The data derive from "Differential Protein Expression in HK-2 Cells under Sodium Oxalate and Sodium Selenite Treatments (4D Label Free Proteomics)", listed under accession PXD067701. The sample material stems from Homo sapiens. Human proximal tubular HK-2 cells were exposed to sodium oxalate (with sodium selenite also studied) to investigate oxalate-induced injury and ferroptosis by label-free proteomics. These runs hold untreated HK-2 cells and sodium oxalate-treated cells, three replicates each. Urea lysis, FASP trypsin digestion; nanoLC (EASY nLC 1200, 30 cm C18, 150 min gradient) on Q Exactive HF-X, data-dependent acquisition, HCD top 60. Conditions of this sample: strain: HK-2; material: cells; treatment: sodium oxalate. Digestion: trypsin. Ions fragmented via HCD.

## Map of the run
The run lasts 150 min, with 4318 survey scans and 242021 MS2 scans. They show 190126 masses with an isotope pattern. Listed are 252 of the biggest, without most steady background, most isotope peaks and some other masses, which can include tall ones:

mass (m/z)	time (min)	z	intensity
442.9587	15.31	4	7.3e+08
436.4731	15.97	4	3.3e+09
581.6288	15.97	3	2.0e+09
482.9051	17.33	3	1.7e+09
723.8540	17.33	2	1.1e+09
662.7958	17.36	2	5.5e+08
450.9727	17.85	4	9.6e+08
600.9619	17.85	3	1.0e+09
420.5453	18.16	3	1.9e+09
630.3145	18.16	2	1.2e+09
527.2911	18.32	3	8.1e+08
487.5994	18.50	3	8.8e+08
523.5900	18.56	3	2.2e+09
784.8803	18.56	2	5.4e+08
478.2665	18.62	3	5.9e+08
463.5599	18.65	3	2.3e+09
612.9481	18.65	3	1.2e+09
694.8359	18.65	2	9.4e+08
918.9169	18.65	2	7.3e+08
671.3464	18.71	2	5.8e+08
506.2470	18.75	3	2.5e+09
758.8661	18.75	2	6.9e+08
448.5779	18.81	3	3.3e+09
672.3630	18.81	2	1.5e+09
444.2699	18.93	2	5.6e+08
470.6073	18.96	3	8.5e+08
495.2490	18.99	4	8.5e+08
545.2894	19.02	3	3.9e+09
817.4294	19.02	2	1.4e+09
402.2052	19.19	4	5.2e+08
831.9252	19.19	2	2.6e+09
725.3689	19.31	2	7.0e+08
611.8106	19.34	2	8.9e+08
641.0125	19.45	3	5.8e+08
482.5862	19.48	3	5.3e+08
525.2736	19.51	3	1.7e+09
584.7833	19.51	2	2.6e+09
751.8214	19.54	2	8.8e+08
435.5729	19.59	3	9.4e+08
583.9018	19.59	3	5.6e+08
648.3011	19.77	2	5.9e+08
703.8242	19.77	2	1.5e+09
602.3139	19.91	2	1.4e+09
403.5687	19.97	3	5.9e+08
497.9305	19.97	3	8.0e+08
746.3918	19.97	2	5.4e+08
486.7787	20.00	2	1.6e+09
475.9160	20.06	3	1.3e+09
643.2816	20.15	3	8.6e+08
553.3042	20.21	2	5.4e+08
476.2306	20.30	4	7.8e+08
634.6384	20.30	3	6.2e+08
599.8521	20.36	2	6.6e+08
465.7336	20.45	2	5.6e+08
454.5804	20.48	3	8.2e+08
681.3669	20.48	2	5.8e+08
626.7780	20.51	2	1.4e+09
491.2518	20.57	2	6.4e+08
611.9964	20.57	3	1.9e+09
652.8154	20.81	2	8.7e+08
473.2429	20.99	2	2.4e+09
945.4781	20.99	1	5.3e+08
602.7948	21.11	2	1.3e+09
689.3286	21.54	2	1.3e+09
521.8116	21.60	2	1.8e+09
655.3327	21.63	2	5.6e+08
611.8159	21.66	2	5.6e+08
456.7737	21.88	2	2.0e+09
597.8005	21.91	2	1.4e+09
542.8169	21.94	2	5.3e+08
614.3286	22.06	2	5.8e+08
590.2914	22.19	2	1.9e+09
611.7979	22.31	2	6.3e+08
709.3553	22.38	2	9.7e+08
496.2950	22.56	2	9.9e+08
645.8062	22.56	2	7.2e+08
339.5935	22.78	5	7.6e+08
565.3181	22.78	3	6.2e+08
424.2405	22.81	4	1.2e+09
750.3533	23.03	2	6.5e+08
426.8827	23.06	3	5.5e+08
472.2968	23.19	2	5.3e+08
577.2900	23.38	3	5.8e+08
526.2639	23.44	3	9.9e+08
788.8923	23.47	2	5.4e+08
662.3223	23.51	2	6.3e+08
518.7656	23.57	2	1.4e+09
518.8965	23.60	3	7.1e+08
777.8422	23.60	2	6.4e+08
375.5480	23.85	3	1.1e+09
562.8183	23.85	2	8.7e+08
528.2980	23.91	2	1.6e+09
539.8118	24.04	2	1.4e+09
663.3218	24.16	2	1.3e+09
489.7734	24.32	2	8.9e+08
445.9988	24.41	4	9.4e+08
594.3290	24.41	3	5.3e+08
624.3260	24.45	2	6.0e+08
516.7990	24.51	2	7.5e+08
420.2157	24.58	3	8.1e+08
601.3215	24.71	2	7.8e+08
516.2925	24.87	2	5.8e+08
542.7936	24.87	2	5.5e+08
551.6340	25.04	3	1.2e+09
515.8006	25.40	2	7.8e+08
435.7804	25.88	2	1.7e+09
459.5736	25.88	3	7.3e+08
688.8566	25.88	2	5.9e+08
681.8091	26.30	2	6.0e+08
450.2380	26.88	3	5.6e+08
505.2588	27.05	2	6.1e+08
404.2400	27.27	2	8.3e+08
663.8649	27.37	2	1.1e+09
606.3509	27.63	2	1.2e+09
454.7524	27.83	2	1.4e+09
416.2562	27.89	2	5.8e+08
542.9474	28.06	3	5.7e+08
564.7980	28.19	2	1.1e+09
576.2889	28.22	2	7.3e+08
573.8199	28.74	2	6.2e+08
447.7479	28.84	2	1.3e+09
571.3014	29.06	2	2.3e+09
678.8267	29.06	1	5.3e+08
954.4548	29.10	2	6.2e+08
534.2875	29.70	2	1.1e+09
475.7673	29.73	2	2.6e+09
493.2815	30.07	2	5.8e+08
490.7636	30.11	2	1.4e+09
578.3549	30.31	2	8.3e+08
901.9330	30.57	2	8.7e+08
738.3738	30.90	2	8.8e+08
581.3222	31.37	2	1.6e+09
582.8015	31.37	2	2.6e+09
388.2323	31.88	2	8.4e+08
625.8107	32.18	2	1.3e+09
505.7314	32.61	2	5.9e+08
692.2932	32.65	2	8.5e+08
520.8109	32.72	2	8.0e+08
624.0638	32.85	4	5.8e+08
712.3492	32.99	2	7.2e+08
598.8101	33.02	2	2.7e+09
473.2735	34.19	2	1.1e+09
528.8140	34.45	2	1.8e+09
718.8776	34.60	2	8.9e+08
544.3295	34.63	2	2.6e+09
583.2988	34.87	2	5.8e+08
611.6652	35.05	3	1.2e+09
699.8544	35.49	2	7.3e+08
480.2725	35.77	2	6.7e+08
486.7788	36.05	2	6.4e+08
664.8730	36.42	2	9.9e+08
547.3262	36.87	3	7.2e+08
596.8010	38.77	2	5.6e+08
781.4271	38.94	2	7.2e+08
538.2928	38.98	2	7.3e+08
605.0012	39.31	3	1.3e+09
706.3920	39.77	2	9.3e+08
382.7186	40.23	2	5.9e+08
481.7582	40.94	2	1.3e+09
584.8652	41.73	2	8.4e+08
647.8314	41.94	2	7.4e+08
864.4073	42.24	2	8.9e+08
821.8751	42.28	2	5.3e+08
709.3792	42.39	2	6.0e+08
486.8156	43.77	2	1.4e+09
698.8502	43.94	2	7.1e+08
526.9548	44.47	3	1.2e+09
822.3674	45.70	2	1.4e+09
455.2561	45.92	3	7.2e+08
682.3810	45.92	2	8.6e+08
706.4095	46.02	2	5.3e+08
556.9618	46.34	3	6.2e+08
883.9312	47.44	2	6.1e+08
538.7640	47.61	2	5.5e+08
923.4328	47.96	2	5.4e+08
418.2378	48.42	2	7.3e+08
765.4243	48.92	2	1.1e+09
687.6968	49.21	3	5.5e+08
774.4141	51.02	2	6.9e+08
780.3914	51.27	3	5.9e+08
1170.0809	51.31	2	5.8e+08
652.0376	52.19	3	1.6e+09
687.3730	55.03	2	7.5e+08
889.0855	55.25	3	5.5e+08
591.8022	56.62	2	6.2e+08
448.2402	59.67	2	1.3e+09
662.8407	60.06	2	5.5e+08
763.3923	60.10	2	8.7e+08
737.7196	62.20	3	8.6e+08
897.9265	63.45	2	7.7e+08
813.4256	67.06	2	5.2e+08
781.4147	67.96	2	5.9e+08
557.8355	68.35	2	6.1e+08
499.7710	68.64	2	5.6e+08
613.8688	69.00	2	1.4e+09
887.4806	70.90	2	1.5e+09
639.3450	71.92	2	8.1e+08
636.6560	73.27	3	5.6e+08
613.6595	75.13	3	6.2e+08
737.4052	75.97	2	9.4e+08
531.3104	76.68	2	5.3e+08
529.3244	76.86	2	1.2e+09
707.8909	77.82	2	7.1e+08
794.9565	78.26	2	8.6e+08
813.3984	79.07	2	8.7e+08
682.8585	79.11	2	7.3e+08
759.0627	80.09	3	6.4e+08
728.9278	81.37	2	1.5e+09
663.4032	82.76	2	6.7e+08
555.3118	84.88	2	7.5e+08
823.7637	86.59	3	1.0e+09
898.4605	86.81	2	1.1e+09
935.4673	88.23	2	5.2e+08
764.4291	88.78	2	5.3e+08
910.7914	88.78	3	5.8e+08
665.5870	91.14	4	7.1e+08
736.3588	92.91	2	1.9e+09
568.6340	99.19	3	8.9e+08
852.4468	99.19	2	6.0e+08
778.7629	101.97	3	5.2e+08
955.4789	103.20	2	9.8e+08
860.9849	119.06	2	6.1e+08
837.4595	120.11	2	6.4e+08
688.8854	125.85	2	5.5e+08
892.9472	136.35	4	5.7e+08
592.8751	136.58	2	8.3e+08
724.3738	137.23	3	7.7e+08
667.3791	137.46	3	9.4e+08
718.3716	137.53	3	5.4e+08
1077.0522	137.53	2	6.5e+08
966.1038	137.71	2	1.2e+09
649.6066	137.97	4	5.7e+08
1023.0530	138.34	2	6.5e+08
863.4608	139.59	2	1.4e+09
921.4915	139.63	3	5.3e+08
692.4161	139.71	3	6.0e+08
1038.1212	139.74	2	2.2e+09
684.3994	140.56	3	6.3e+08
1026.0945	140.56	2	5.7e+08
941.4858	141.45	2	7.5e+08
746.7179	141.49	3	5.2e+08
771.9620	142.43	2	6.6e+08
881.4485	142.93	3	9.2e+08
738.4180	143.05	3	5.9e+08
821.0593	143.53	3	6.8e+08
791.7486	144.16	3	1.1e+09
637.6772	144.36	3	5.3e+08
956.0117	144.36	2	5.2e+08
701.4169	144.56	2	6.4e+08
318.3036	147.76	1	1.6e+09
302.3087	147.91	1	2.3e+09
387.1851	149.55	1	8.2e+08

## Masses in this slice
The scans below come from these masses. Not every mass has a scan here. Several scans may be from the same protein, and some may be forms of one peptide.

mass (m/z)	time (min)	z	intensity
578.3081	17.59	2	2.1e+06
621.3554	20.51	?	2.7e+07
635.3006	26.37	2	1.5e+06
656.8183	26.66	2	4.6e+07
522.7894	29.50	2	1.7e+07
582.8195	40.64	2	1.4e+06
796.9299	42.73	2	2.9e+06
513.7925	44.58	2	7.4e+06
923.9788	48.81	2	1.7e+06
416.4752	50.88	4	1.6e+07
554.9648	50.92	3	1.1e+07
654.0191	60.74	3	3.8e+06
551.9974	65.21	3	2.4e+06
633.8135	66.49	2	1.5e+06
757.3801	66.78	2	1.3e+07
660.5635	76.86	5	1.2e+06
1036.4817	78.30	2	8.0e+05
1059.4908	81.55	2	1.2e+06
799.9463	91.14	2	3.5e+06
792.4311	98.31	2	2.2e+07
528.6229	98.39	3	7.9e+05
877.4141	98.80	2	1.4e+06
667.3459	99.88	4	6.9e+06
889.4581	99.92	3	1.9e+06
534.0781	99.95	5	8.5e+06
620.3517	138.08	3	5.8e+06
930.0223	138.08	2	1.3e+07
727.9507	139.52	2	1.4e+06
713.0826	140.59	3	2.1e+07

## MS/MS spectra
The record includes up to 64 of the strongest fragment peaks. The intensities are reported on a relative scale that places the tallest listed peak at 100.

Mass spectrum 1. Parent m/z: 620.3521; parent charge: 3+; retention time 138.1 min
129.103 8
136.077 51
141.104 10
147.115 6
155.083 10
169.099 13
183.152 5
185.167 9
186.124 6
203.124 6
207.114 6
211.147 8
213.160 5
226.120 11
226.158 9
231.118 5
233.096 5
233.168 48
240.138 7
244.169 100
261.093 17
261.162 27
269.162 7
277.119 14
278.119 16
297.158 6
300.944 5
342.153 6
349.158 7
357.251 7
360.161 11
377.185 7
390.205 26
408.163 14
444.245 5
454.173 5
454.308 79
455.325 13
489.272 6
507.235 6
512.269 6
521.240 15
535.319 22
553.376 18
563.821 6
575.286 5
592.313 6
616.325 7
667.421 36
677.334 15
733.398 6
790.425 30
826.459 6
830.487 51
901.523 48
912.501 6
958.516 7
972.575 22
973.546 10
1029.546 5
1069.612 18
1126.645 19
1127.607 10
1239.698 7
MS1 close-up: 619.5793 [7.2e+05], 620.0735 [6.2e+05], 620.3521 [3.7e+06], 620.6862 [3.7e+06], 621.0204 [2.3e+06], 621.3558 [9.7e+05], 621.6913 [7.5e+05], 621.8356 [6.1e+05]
Best hit: LFEMVLGPAAYNVPLPK, 0.99
From: MICOS complex subunit MIC60 (IMMT, Q16891)
Matched peaks:
129.103  y1-H2O+
136.077  imm Y
141.104  internal PA-CO
147.115  y1+
155.083  internal GP
169.099  internal PA
183.152  internal PL-CO
203.124  internal MV-CO
211.147  internal PL
226.120  internal GPA
226.158  y2-H2O+
231.118  internal MV
233.096  internal EM-CO
233.168  a2+
240.138  internal PAA
244.169  y2+
261.093  internal EM
261.162  b2+
277.119  internal FE
297.158  internal GPAA
342.153  internal EMV-H2O
357.251  y3+
360.161  internal EMV
377.185  internal YNV
390.205  b3+
408.163  internal FEM
454.308  y4+
507.235  internal FEMV
521.240  b4+
535.319  y10++
553.376  y5+
563.821  y11++
667.421  y6+
733.398  b6+
790.425  b7+
830.487  y7+
901.523  y8+
958.516  b9+
972.575  y9+
1029.546  b10+
1069.612  y10+
1126.645  y11+
1239.698  y12+

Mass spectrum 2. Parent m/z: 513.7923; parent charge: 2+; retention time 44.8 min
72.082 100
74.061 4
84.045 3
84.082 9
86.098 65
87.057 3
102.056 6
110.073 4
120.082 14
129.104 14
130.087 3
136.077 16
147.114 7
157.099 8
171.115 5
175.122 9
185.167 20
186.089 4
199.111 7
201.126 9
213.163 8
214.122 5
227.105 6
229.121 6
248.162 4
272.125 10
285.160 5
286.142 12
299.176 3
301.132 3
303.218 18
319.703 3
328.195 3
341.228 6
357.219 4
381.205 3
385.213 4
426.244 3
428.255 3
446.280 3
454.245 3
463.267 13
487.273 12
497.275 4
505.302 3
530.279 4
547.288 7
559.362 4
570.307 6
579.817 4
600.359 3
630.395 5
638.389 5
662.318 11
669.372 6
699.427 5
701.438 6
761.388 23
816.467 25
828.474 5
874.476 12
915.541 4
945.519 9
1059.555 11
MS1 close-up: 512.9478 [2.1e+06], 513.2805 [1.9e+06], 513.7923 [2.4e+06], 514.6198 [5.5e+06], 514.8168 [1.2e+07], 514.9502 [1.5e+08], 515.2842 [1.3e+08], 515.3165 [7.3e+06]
Best hit: TPEVLPGWK, 0.95
From: MICOS complex subunit MIC60 (IMMT, Q16891)
Matched peaks:
72.082  imm V
74.061  a1+
84.045  imm E-H2O
84.082  imm K-NH3
86.098  imm L/I
102.056  imm E
129.104  y1-H2O+
130.087  y1-NH3+
147.114  y1+
171.115  a2+
199.111  b2+
463.267  y8++
487.273  y4+
600.359  y5+
699.427  y6+
828.474  y7+

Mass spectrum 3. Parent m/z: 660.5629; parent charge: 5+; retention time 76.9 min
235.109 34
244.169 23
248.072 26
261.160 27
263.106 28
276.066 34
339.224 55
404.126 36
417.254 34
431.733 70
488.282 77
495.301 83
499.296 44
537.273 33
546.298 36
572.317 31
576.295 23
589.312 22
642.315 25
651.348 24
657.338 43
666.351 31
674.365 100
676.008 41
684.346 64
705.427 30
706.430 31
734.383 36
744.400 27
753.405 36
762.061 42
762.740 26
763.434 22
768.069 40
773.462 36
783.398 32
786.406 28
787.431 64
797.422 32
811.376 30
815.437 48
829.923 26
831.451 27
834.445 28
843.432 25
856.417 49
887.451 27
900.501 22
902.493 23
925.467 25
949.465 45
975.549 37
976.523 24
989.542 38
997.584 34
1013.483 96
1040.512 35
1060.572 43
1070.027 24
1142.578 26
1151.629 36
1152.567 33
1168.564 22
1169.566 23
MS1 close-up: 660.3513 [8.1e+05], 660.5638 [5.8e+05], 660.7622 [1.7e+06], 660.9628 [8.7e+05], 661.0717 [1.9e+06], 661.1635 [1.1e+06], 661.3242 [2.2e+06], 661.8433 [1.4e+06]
Best hit: RTPLQHELPAWSERPPTFGTPLLQEAQAK, 0.90
From: 5'-nucleotidase domain-containing protein 3 (NT5DC3, Q86UY8)
Matched peaks:
417.254  y4+
431.733  b7++
488.282  b8++
499.296  y9++
546.298  y5+
572.317  b10++
657.338  y18+++
666.351  b17+++
734.383  b19+++
768.069  b20+++
787.431  y7+
900.501  y8+
975.549  b8+
976.523  y18-H2O++
997.584  y9+
1070.027  y19-NH3++
1142.578  b20-H2O++

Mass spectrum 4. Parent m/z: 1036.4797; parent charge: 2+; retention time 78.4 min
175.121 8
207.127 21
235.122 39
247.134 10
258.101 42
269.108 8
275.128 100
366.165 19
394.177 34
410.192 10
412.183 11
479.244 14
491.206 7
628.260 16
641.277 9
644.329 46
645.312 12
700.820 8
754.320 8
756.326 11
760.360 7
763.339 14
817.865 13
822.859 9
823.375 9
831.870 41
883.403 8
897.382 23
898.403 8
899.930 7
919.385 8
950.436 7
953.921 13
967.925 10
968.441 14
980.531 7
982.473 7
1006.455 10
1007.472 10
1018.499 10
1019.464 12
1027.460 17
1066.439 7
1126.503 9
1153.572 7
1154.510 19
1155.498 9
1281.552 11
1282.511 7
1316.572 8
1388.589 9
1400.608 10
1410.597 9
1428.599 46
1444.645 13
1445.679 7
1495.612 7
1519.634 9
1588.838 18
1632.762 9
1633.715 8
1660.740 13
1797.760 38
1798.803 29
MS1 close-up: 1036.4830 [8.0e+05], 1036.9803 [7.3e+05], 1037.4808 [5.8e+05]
Best hit: HHHTDGAYFGTGFPHMLF, 0.99
From: Casein kinase II subunit beta (CSNK2B, P67870)
Matched peaks:
207.127  internal PH-CO
235.122  internal PH
247.134  a2+
269.108  internal HM
275.128  b2+
394.177  b3-H2O+
412.183  b3+
479.244  internal PHML
628.260  b5+
641.277  b12++
644.329  y5+
754.320  b14-H2O++
756.326  b7+
763.339  b14++
822.859  b15-H2O++
831.870  b15++
897.382  b16++
919.385  b8+
953.921  b17++
967.925  y17++
1027.460  parent-H2O++
1066.439  b9+
1153.572  y10+
1281.552  b12+
1410.597  b13-H2O+
1428.599  b13+
1444.645  y13+
1660.740  y15+

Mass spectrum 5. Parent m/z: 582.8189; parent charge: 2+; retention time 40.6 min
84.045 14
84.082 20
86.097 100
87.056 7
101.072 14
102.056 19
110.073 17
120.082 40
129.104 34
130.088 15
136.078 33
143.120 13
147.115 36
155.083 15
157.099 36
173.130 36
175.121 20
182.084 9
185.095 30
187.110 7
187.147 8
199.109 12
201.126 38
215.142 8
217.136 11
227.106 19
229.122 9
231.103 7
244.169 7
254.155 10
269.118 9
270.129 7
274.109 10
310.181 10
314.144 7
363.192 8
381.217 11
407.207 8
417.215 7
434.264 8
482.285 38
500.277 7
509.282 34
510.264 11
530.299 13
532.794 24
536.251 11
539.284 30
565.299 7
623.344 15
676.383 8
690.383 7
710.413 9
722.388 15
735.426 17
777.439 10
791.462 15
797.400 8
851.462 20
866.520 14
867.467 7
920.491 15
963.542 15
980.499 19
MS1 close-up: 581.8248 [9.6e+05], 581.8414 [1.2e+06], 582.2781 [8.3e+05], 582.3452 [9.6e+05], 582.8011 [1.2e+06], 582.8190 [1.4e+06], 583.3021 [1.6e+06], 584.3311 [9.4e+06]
Best hit: FPETLTISEK, 0.75
From: Alpha-1,6-mannosyl-glycoprotein 2-beta-N-acetylglucosaminyltransferase (MGAT2, Q10469), if the peptide is right
Matched peaks:
84.045  imm E-H2O
84.082  imm K-NH3
86.097  imm L/I
102.056  imm E
120.082  imm F
129.104  y1-H2O+
130.088  y1-NH3+
147.115  y1+
217.136  a2+
363.192  y3+
500.277  y9-H2O++
509.282  y9++
791.462  y7+

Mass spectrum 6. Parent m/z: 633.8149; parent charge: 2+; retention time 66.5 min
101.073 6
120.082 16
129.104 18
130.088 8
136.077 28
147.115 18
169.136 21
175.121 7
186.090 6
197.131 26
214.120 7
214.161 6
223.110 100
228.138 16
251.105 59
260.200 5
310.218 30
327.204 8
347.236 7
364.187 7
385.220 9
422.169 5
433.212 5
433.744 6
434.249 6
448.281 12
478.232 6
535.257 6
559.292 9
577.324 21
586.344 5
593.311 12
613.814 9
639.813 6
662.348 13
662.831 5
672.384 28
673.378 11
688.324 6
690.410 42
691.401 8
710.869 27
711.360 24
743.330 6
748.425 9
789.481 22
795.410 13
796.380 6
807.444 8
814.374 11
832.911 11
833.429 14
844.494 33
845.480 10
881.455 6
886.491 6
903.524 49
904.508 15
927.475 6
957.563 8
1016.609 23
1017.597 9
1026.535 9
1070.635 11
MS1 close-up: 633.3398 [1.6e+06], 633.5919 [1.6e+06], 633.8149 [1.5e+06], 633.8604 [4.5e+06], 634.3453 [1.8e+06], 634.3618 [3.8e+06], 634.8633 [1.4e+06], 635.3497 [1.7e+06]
Best hit: GGDEIFLLC[+57.0215]DK, 0.90
From: Transcription factor p65 (RELA, Q04206) (or a close relative)
Matched peaks:
120.082  imm F
129.104  y1-H2O+
130.088  y1-NH3+
147.115  y1+
422.169  y3+
535.257  y4+
795.410  y6+

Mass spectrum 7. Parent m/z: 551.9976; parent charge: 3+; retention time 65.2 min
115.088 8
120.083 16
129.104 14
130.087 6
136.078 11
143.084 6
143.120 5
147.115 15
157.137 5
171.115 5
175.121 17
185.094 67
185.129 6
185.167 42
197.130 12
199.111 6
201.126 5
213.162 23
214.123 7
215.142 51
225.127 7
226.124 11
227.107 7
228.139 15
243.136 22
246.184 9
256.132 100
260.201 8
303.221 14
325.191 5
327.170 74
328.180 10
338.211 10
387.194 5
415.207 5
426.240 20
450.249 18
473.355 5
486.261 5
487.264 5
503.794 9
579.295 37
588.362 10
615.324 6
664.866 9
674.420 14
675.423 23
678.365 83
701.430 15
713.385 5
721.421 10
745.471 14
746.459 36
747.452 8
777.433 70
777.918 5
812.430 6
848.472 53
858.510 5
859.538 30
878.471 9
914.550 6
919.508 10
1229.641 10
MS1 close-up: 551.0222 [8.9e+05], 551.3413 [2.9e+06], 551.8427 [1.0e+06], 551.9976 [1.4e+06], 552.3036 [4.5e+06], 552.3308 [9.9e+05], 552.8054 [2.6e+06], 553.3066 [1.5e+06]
Best hit: VIIVDAENVLVADKR, 0.90
From: Divergent protein kinase domain 2A (DIPK2A, Q8NDZ4)
Matched peaks:
175.121  y1+
185.167  a2+
213.162  b2+
303.221  y2+
615.324  y11++
664.866  y12++
701.430  y6+
721.421  y13++
914.550  y8+
1229.641  y11+

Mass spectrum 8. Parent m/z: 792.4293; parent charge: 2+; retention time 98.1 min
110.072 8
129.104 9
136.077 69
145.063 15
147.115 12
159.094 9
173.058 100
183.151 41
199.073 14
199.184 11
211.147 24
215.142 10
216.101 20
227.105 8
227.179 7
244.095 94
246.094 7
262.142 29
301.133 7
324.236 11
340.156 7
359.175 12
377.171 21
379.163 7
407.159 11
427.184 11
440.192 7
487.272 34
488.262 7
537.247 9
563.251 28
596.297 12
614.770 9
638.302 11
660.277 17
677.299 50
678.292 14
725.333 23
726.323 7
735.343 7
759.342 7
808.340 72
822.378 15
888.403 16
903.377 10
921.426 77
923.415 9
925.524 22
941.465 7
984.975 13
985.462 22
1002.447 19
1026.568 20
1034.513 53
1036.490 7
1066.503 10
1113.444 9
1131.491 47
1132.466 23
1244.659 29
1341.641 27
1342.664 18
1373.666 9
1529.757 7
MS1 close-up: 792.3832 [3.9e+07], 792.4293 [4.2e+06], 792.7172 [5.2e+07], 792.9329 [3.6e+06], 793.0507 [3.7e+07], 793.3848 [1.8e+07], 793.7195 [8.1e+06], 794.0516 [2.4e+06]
Best hit: ELDSITPEVLPGWK, 0.90
From: MICOS complex subunit MIC60 (IMMT, Q16891)
Matched peaks:
129.104  y1-H2O+
147.115  y1+
159.094  imm W
215.142  a2+
340.156  b3-H2O+
427.184  b4-H2O+
487.272  y4+
925.524  y8+
1026.568  y9+

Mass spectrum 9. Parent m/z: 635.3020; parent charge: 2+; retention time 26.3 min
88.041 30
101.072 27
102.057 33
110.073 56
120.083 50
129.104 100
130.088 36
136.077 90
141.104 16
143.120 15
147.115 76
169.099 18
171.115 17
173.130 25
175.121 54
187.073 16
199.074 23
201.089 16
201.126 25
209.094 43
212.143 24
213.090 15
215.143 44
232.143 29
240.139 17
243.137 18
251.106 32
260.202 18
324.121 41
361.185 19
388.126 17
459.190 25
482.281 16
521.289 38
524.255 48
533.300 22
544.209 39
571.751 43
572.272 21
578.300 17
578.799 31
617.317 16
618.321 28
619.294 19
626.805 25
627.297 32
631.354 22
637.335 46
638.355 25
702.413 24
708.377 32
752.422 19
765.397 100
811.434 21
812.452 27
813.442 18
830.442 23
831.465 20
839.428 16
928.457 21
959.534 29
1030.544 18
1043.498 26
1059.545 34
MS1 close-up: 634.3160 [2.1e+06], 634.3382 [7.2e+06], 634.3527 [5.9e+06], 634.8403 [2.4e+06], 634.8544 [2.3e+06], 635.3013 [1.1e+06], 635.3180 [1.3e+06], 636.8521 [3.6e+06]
Best hit: EPDYGALYEGR, 0.99
From: 1-phosphatidylinositol 4,5-bisphosphate phosphodiesterase gamma-1 (PLCG1, P19174)
Matched peaks:
88.041  imm D
102.057  a1+
136.077  imm Y
175.121  y1+
209.094  b2-H2O+
232.143  y2+
324.121  b3-H2O+
361.185  y3+
524.255  y4+
544.209  b5-H2O+
637.335  y5+
708.377  y6+
765.397  y7+
928.457  y8+
1043.498  y9+

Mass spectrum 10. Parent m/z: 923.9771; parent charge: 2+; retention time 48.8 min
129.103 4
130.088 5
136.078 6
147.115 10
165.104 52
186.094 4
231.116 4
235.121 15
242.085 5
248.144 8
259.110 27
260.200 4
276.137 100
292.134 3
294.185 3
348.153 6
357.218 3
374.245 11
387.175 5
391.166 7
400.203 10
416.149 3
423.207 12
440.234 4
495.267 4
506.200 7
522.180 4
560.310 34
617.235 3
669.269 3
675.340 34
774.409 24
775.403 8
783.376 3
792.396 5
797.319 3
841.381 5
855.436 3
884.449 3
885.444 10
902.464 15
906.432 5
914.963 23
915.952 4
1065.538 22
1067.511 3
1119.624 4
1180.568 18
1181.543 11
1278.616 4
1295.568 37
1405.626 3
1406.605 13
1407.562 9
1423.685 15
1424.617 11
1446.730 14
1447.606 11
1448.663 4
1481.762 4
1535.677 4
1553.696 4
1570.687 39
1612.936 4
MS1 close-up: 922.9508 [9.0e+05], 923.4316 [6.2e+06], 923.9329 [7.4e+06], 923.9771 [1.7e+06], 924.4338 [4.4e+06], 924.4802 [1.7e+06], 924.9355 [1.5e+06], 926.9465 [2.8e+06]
Best hit: HPMAYQLQLQAASNFK, 0.35
From: Casein kinase II subunit beta (CSNK2B, P67870), if the peptide is right
Matched peaks:
129.103  y1-H2O+
130.088  y1-NH3+
136.078  imm Y
147.115  y1+
235.121  b2+
294.185  y2+
348.153  b3-H2O+
495.267  y4+
560.310  y10++
855.436  y15++
914.963  parent-H2O++
1065.538  b9-NH3+
1119.624  y10+
1481.762  y13+

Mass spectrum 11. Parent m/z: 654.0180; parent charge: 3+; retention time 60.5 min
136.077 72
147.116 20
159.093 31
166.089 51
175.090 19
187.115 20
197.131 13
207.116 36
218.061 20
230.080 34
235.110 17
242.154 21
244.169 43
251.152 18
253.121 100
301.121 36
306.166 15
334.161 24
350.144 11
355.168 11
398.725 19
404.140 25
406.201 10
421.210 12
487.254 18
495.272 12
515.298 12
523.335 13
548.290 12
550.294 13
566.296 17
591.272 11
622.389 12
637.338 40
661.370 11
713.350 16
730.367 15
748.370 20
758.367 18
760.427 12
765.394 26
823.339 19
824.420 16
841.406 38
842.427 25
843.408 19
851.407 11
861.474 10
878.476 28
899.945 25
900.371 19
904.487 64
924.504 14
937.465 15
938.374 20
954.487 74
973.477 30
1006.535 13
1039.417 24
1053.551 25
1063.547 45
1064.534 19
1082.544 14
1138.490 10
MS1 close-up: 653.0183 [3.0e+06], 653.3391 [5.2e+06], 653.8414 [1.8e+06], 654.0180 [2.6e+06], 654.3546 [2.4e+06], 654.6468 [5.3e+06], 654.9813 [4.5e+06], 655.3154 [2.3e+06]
Best hit: IHPMAYQLQLQAASNFK, 0.99
From: Casein kinase II subunit beta (CSNK2B, P67870)
Matched peaks:
136.077  imm Y
147.116  y1+
251.152  b2+
421.210  b7++
548.290  y5-H2O+
550.294  b5+
566.296  y5+
637.338  y6+
713.350  b6+
748.370  y7-NH3+
765.394  y7+
841.406  b7+
878.476  y8+
937.465  b8-NH3+
954.487  b8+
1006.535  y9+
1064.534  b9-H2O+
1082.544  b9+

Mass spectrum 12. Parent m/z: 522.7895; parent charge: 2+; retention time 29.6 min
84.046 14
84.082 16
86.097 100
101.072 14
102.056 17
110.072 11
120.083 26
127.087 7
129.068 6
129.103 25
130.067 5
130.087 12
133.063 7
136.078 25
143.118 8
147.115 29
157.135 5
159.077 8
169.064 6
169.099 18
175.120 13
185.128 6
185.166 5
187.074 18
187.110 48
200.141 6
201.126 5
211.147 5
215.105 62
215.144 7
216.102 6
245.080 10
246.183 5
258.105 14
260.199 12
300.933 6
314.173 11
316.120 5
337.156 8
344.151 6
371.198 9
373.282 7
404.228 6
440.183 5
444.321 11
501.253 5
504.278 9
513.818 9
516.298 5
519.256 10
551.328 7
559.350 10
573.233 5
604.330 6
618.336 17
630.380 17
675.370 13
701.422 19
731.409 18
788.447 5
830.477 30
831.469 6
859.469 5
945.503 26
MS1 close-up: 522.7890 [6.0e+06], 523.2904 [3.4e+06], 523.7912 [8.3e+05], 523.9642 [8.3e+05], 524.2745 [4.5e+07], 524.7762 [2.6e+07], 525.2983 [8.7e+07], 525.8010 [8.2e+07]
Best hit: VDEAADALLK, 0.99
From: MICOS complex subunit MIC60 (IMMT, Q16891)
Matched peaks:
84.046  imm E-H2O
84.082  imm K-NH3
86.097  imm L/I
102.056  imm E
129.103  y1-H2O+
130.087  y1-NH3+
147.115  y1+
157.135  internal AL-CO
159.077  internal AD-CO
185.128  internal AL
187.074  internal AD
187.110  a2+
215.105  b2+
245.080  internal DE
260.199  y2+
316.120  internal DEA
344.151  b3+
371.198  internal ADAL
373.282  y3+
444.321  y4+
559.350  y5+
630.380  y6+
701.422  y7+
830.477  y8+
945.503  y9+

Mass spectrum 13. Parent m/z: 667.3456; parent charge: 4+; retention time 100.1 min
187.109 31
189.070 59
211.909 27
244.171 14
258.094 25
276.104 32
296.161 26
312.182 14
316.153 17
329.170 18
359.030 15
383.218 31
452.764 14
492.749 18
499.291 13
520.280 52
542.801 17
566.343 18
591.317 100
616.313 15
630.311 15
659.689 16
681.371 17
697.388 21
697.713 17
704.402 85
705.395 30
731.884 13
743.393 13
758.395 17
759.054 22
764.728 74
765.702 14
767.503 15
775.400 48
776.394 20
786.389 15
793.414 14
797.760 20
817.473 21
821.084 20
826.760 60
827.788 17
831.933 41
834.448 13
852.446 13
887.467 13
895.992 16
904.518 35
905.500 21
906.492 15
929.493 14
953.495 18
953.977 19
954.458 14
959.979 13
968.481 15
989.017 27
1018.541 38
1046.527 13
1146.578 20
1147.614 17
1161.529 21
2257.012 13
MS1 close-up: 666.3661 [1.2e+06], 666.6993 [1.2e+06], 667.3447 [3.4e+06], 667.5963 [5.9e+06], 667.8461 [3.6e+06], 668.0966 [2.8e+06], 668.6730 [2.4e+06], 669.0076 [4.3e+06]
Best hit: GMSVSDLADKLSTDDLNSLIAHAHR, 0.99
From: MICOS complex subunit MIC60 (IMMT, Q16891)
Matched peaks:
187.109  internal SV
189.070  b2+
258.094  b3-H2O+
276.104  b3+
296.161  y5++
312.182  y2+
316.153  internal SDL
383.218  y3+
452.764  y8++
520.280  y4+
591.317  y5+
659.689  y18+++
697.388  y19+++
704.402  y6+
731.884  y13++
764.728  y21+++
775.400  y14++
797.760  y22+++
817.473  y7+
826.760  y23+++
831.933  y15++
887.467  y16-NH3++
895.992  y16++
904.518  y8+
953.495  y17++
989.017  y18++
1018.541  y9+
1146.578  y21++

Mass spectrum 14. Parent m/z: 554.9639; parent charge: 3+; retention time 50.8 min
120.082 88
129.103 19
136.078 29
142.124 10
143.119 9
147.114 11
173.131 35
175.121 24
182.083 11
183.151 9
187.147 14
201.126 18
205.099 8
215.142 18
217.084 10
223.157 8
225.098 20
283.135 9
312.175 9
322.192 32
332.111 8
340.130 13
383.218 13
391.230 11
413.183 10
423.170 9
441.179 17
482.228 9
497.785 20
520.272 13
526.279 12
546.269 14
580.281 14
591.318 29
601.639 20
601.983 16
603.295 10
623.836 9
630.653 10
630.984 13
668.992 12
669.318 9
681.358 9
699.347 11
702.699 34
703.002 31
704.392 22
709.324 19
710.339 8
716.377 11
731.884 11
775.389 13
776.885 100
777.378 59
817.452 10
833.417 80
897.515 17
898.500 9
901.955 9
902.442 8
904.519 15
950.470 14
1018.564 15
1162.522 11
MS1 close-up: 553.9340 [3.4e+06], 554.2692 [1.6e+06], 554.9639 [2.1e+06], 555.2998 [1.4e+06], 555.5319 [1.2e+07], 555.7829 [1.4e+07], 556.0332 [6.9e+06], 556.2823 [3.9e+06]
Compared with scan 13, the neutral mass is about 1003.48 Da lighter. Recurring here: scan 13's y3+, y4+, y5+, y6+, y8+, y9+, y13++ and y14++.
Best hit: LSTDDLNSLIAHAHR, 0.99
From: MICOS complex subunit MIC60 (IMMT, Q16891)
Matched peaks:
173.131  a2+
175.121  y1+
201.126  b2+
312.175  y2+
383.218  y3+
520.272  y4+
591.318  y5+
623.836  y11++
681.358  y12++
704.392  y6+
731.884  y13++
775.389  y14++
904.519  y8+
1018.564  y9+

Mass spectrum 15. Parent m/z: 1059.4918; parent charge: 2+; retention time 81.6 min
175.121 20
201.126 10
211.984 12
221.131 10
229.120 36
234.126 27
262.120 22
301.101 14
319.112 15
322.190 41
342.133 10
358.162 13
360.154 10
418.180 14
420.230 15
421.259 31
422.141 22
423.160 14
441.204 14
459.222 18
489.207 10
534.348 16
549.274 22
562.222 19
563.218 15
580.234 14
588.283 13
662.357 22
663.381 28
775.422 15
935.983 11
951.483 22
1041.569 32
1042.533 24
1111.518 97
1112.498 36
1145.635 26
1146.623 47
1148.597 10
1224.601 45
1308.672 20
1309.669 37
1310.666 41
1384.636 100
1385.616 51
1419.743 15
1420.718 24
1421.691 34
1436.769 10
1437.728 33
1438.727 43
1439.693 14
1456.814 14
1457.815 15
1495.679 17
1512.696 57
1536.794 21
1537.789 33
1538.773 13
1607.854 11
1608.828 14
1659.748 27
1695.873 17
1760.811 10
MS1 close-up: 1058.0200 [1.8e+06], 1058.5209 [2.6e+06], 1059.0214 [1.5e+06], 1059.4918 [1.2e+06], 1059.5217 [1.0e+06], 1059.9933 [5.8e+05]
Best hit: VEETFQC[+57.0215]IC[+57.0215]C[+57.0215]QELVFR, 0.99
From: E3 ubiquitin-protein ligase UHRF1 (UHRF1, Q96T88)
Matched peaks:
175.121  y1+
201.126  a2+
229.120  b2+
322.190  y2+
358.162  b3+
421.259  y3+
441.204  b4-H2O+
459.222  b4+
534.348  y4+
588.283  b5-H2O+
663.381  y5+
951.483  y7+
1111.518  y8+
1224.601  y9+
1384.636  y10+
1495.679  y11-NH3+
1512.696  y11+
1659.748  y12+
1760.811  y13+

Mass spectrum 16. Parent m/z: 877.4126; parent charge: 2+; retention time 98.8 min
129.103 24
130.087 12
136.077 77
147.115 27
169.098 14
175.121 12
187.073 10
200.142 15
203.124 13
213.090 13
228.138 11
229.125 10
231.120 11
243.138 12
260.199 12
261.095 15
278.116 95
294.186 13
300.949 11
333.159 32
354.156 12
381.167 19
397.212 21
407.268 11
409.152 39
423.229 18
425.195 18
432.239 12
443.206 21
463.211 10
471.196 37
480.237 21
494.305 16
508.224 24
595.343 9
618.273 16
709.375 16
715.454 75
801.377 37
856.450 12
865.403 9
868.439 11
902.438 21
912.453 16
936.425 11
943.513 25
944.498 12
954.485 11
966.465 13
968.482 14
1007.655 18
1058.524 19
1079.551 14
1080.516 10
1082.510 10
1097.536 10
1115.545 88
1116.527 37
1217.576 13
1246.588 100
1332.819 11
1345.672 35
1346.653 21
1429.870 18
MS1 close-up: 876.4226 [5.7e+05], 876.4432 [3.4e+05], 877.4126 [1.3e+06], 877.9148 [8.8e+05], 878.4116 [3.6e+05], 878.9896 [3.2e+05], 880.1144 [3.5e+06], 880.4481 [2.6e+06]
Best hit: GGYMVMGDSFNTSLFK, 0.99
From: Protein transport protein Sec23A (SEC23A, Q15436) (or a close relative)
Matched peaks:
129.103  y1-H2O+
130.087  y1-NH3+
136.077  imm Y
147.115  y1+
203.124  internal MV-CO
231.120  internal MV
278.116  b3+
294.186  y2+
407.268  y3+
409.152  b4+
494.305  y4+
508.224  b5+
595.343  y5+
709.375  y6+
856.450  y7+
943.513  y8+
1058.524  y9+
1097.536  y10-H2O+
1115.545  y10+
1246.588  y11+
1345.672  y12+

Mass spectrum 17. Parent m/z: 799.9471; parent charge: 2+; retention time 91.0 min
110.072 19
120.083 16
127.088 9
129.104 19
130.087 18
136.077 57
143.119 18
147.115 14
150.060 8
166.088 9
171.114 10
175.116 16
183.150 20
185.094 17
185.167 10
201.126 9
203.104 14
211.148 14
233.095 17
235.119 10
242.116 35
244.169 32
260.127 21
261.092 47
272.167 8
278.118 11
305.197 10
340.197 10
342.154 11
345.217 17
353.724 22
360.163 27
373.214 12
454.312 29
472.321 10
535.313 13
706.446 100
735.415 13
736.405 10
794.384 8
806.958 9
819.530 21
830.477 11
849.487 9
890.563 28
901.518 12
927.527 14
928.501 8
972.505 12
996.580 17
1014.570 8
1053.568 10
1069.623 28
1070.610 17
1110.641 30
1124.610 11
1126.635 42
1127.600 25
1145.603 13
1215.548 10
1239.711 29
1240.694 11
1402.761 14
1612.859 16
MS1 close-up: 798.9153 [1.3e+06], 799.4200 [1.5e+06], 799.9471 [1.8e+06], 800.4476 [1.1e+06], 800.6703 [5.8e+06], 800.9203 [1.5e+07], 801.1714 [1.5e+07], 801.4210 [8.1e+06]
Against scan 1, this peptide measures about 260.15 Da lighter. The peaks in common include scan 1's y2+, y4+, y7+, y8+, y10+, y10++, y11+ and y12+. Shifted by that mass: scan 1's b4+ to 261.092 (b2+ here).
Best hit: EMVLGPAAYNVPLPK, 0.99
From: MICOS complex subunit MIC60 (IMMT, Q16891)
Matched peaks:
129.104  y1-H2O+
130.087  y1-NH3+
136.077  imm Y
147.115  y1+
233.095  a2+
244.169  y2+
261.092  b2+
342.154  b3-H2O+
360.163  b3+
454.312  y4+
535.313  y10++
735.415  y14++
830.477  y7+
901.518  y8+
1069.623  y10+
1126.635  y11+
1239.711  y12+

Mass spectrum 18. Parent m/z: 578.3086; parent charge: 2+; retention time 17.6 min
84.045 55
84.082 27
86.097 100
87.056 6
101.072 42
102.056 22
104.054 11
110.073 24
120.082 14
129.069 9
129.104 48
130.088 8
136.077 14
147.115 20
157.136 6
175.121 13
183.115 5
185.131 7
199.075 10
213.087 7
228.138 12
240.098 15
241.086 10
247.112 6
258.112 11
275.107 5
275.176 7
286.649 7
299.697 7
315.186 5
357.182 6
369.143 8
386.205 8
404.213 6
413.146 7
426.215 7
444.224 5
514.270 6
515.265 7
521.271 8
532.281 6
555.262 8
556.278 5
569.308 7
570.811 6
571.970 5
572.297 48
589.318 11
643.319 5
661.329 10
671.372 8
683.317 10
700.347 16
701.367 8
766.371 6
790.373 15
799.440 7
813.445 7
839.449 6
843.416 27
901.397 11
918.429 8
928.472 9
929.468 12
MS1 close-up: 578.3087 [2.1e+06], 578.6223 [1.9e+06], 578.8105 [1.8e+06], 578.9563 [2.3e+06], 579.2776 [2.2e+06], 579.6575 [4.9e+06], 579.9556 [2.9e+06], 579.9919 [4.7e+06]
Best hit: LNEQVPHYR, 0.55
From: Casein kinase II subunit beta (CSNK2B, P67870), if the peptide is right
Matched peaks:
84.045  imm E-H2O
86.097  imm L/I
87.056  imm N
101.072  imm Q
102.056  imm E
110.073  imm H
136.077  imm Y
175.121  y1+
228.138  b2+
286.649  y4++
357.182  b3+
569.308  parent-H2O++
572.297  y4+
671.372  y5+
799.440  y6+
928.472  y7+

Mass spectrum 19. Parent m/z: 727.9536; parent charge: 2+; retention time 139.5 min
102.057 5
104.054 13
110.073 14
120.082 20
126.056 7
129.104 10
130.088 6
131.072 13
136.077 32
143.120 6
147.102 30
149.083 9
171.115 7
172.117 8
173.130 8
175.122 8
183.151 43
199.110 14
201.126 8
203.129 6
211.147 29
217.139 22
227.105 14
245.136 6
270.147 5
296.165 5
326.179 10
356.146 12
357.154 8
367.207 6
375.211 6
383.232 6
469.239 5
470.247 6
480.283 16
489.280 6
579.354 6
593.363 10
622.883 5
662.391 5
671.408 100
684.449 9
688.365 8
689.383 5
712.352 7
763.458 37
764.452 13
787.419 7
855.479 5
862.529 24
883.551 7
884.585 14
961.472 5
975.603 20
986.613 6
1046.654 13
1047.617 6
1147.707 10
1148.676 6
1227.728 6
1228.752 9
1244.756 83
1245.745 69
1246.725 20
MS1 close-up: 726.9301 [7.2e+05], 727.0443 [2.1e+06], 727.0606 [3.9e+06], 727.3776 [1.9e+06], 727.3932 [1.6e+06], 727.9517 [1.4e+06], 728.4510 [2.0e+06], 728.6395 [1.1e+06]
Best hit: LPPTALVGLITFGR, 0.99
From: Protein transport protein Sec23A (SEC23A, Q15436)
Matched peaks:
120.082  imm F
143.120  internal GL-CO
171.115  internal GL
175.122  y1+
183.151  a2+
199.110  internal PT
211.147  b2+
270.147  internal PTA
296.165  internal PPT
383.232  internal PTAL
480.283  b5+
579.354  internal PPTALV
622.883  y12++
662.391  y13-H2O++
671.408  y13++
763.458  y7+
862.529  y8+
975.603  y9+
1046.654  y10+
1147.707  y11+
1227.728  y12-NH3+
1244.756  y12+

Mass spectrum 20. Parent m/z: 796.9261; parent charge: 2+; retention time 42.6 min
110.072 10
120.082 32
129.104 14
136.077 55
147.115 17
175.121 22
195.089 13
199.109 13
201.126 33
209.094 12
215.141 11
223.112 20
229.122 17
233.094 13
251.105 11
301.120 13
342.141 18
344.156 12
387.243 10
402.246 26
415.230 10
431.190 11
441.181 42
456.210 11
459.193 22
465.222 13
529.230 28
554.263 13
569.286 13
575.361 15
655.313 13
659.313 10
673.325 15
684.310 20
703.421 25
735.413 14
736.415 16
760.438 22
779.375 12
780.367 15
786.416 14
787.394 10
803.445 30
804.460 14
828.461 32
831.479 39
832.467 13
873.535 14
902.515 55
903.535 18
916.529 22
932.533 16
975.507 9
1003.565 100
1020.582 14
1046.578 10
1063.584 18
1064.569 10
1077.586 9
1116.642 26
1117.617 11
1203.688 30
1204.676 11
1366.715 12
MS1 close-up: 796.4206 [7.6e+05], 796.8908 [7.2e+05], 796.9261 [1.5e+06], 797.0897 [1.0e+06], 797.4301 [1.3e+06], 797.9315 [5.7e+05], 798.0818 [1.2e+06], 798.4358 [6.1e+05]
Best hit: EPYSLTAQQSSLIR, 0.99
From: E3 ubiquitin-protein ligase UHRF1 (UHRF1, Q96T88)
Matched peaks:
136.077  imm Y
175.121  y1+
199.109  a2+
209.094  b2-H2O+
459.193  b4-H2O+
575.361  y5+
673.325  b6-H2O+
703.421  y6+
831.479  y7+
902.515  y8+
1003.565  y9+
1116.642  y10+
1203.688  y11+

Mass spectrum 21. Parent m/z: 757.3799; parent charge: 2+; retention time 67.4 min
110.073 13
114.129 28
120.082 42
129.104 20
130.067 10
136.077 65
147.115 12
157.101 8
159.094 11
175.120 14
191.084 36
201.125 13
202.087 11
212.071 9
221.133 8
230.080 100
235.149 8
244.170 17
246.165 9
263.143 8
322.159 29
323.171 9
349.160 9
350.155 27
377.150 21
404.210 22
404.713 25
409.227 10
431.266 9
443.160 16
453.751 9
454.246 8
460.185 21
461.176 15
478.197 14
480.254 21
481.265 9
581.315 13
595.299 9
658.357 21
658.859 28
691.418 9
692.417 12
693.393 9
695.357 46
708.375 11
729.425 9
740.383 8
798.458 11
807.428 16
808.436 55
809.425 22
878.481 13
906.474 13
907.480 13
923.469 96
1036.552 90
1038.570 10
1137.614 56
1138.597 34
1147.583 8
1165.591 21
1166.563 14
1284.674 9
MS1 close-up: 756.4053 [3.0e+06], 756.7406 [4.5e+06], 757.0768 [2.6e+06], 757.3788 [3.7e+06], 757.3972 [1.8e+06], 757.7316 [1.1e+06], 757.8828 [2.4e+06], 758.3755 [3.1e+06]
Best hit: DNFTLDINTAYAR, 0.99
From: MICOS complex subunit MIC60 (IMMT, Q16891)
Matched peaks:
120.082  imm F
136.077  imm Y
175.120  y1+
202.087  a2+
212.071  b2-H2O+
230.080  b2+
349.160  a3+
377.150  b3+
409.227  y3+
460.185  b4-H2O+
461.176  b4-NH3+
478.197  b4+
480.254  y4+
581.315  y5+
695.357  y6+
808.436  y7+
923.469  y8+
1036.552  y9+
1137.614  y10+
1284.674  y11+

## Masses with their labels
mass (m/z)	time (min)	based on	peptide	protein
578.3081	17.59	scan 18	LNEQVPHYR (uncertain)	CSNK2B, if the peptide is right
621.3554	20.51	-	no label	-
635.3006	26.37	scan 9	EPDYGALYEGR	PLCG1
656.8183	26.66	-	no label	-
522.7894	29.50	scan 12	VDEAADALLK	IMMT
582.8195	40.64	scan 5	FPETLTISEK (uncertain)	MGAT2, if the peptide is right
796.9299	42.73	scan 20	EPYSLTAQQSSLIR	UHRF1
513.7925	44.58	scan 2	TPEVLPGWK	IMMT
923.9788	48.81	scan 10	HPMAYQLQLQAASNFK (only a guess)	CSNK2B, if the peptide is right
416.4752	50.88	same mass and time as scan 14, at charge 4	LSTDDLNSLIAHAHR	IMMT
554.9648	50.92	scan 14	LSTDDLNSLIAHAHR	IMMT
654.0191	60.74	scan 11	IHPMAYQLQLQAASNFK	CSNK2B
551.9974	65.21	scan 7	VIIVDAENVLVADKR	DIPK2A
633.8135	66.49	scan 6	GGDEIFLLC[+57.0215]DK	RELA (or a close relative)
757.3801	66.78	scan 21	DNFTLDINTAYAR	IMMT
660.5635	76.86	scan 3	RTPLQHELPAWSERPPTFGTPLLQEAQAK	NT5DC3
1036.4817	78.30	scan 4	HHHTDGAYFGTGFPHMLF	CSNK2B
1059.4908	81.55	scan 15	VEETFQC[+57.0215]IC[+57.0215]C[+57.0215]QELVFR	UHRF1
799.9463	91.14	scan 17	EMVLGPAAYNVPLPK	IMMT
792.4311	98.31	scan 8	ELDSITPEVLPGWK	IMMT
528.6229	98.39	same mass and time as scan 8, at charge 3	ELDSITPEVLPGWK	IMMT
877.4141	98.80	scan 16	GGYMVMGDSFNTSLFK	SEC23A (or a close relative)
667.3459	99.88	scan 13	GMSVSDLADKLSTDDLNSLIAHAHR	IMMT
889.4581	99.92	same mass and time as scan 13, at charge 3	GMSVSDLADKLSTDDLNSLIAHAHR	IMMT
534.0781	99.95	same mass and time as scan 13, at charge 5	GMSVSDLADKLSTDDLNSLIAHAHR	IMMT
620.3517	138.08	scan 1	LFEMVLGPAAYNVPLPK	IMMT
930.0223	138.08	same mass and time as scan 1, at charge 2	LFEMVLGPAAYNVPLPK	IMMT
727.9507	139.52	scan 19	LPPTALVGLITFGR	SEC23A
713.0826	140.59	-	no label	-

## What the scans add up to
- Scans 1, 2, 8, 12, 13, 14, 17 and 21: 8 peptides of MICOS complex subunit MIC60 (IMMT, Q16891). These scans cover residues 85-101, 288-297, 372-410 and 533-545 of its 758 residues.
- Scans 4 and 11: 2 peptides of Casein kinase II subunit beta (CSNK2B, P67870). These scans cover residues 151-168 and 192-208 of its 215 residues. Scans 10 and 18 may belong here too.
- Scans 15 and 20: 2 peptides of E3 ubiquitin-protein ligase UHRF1 (UHRF1, Q96T88). These scans cover residues 672-685 and 718-733 of its 793 residues.
- Scans 16 and 19: 2 peptides of Protein transport protein Sec23A (SEC23A, Q15436). These scans cover residues 158-171 and 368-383 of its 765 residues. 1 of the peptides could also come from a close relative.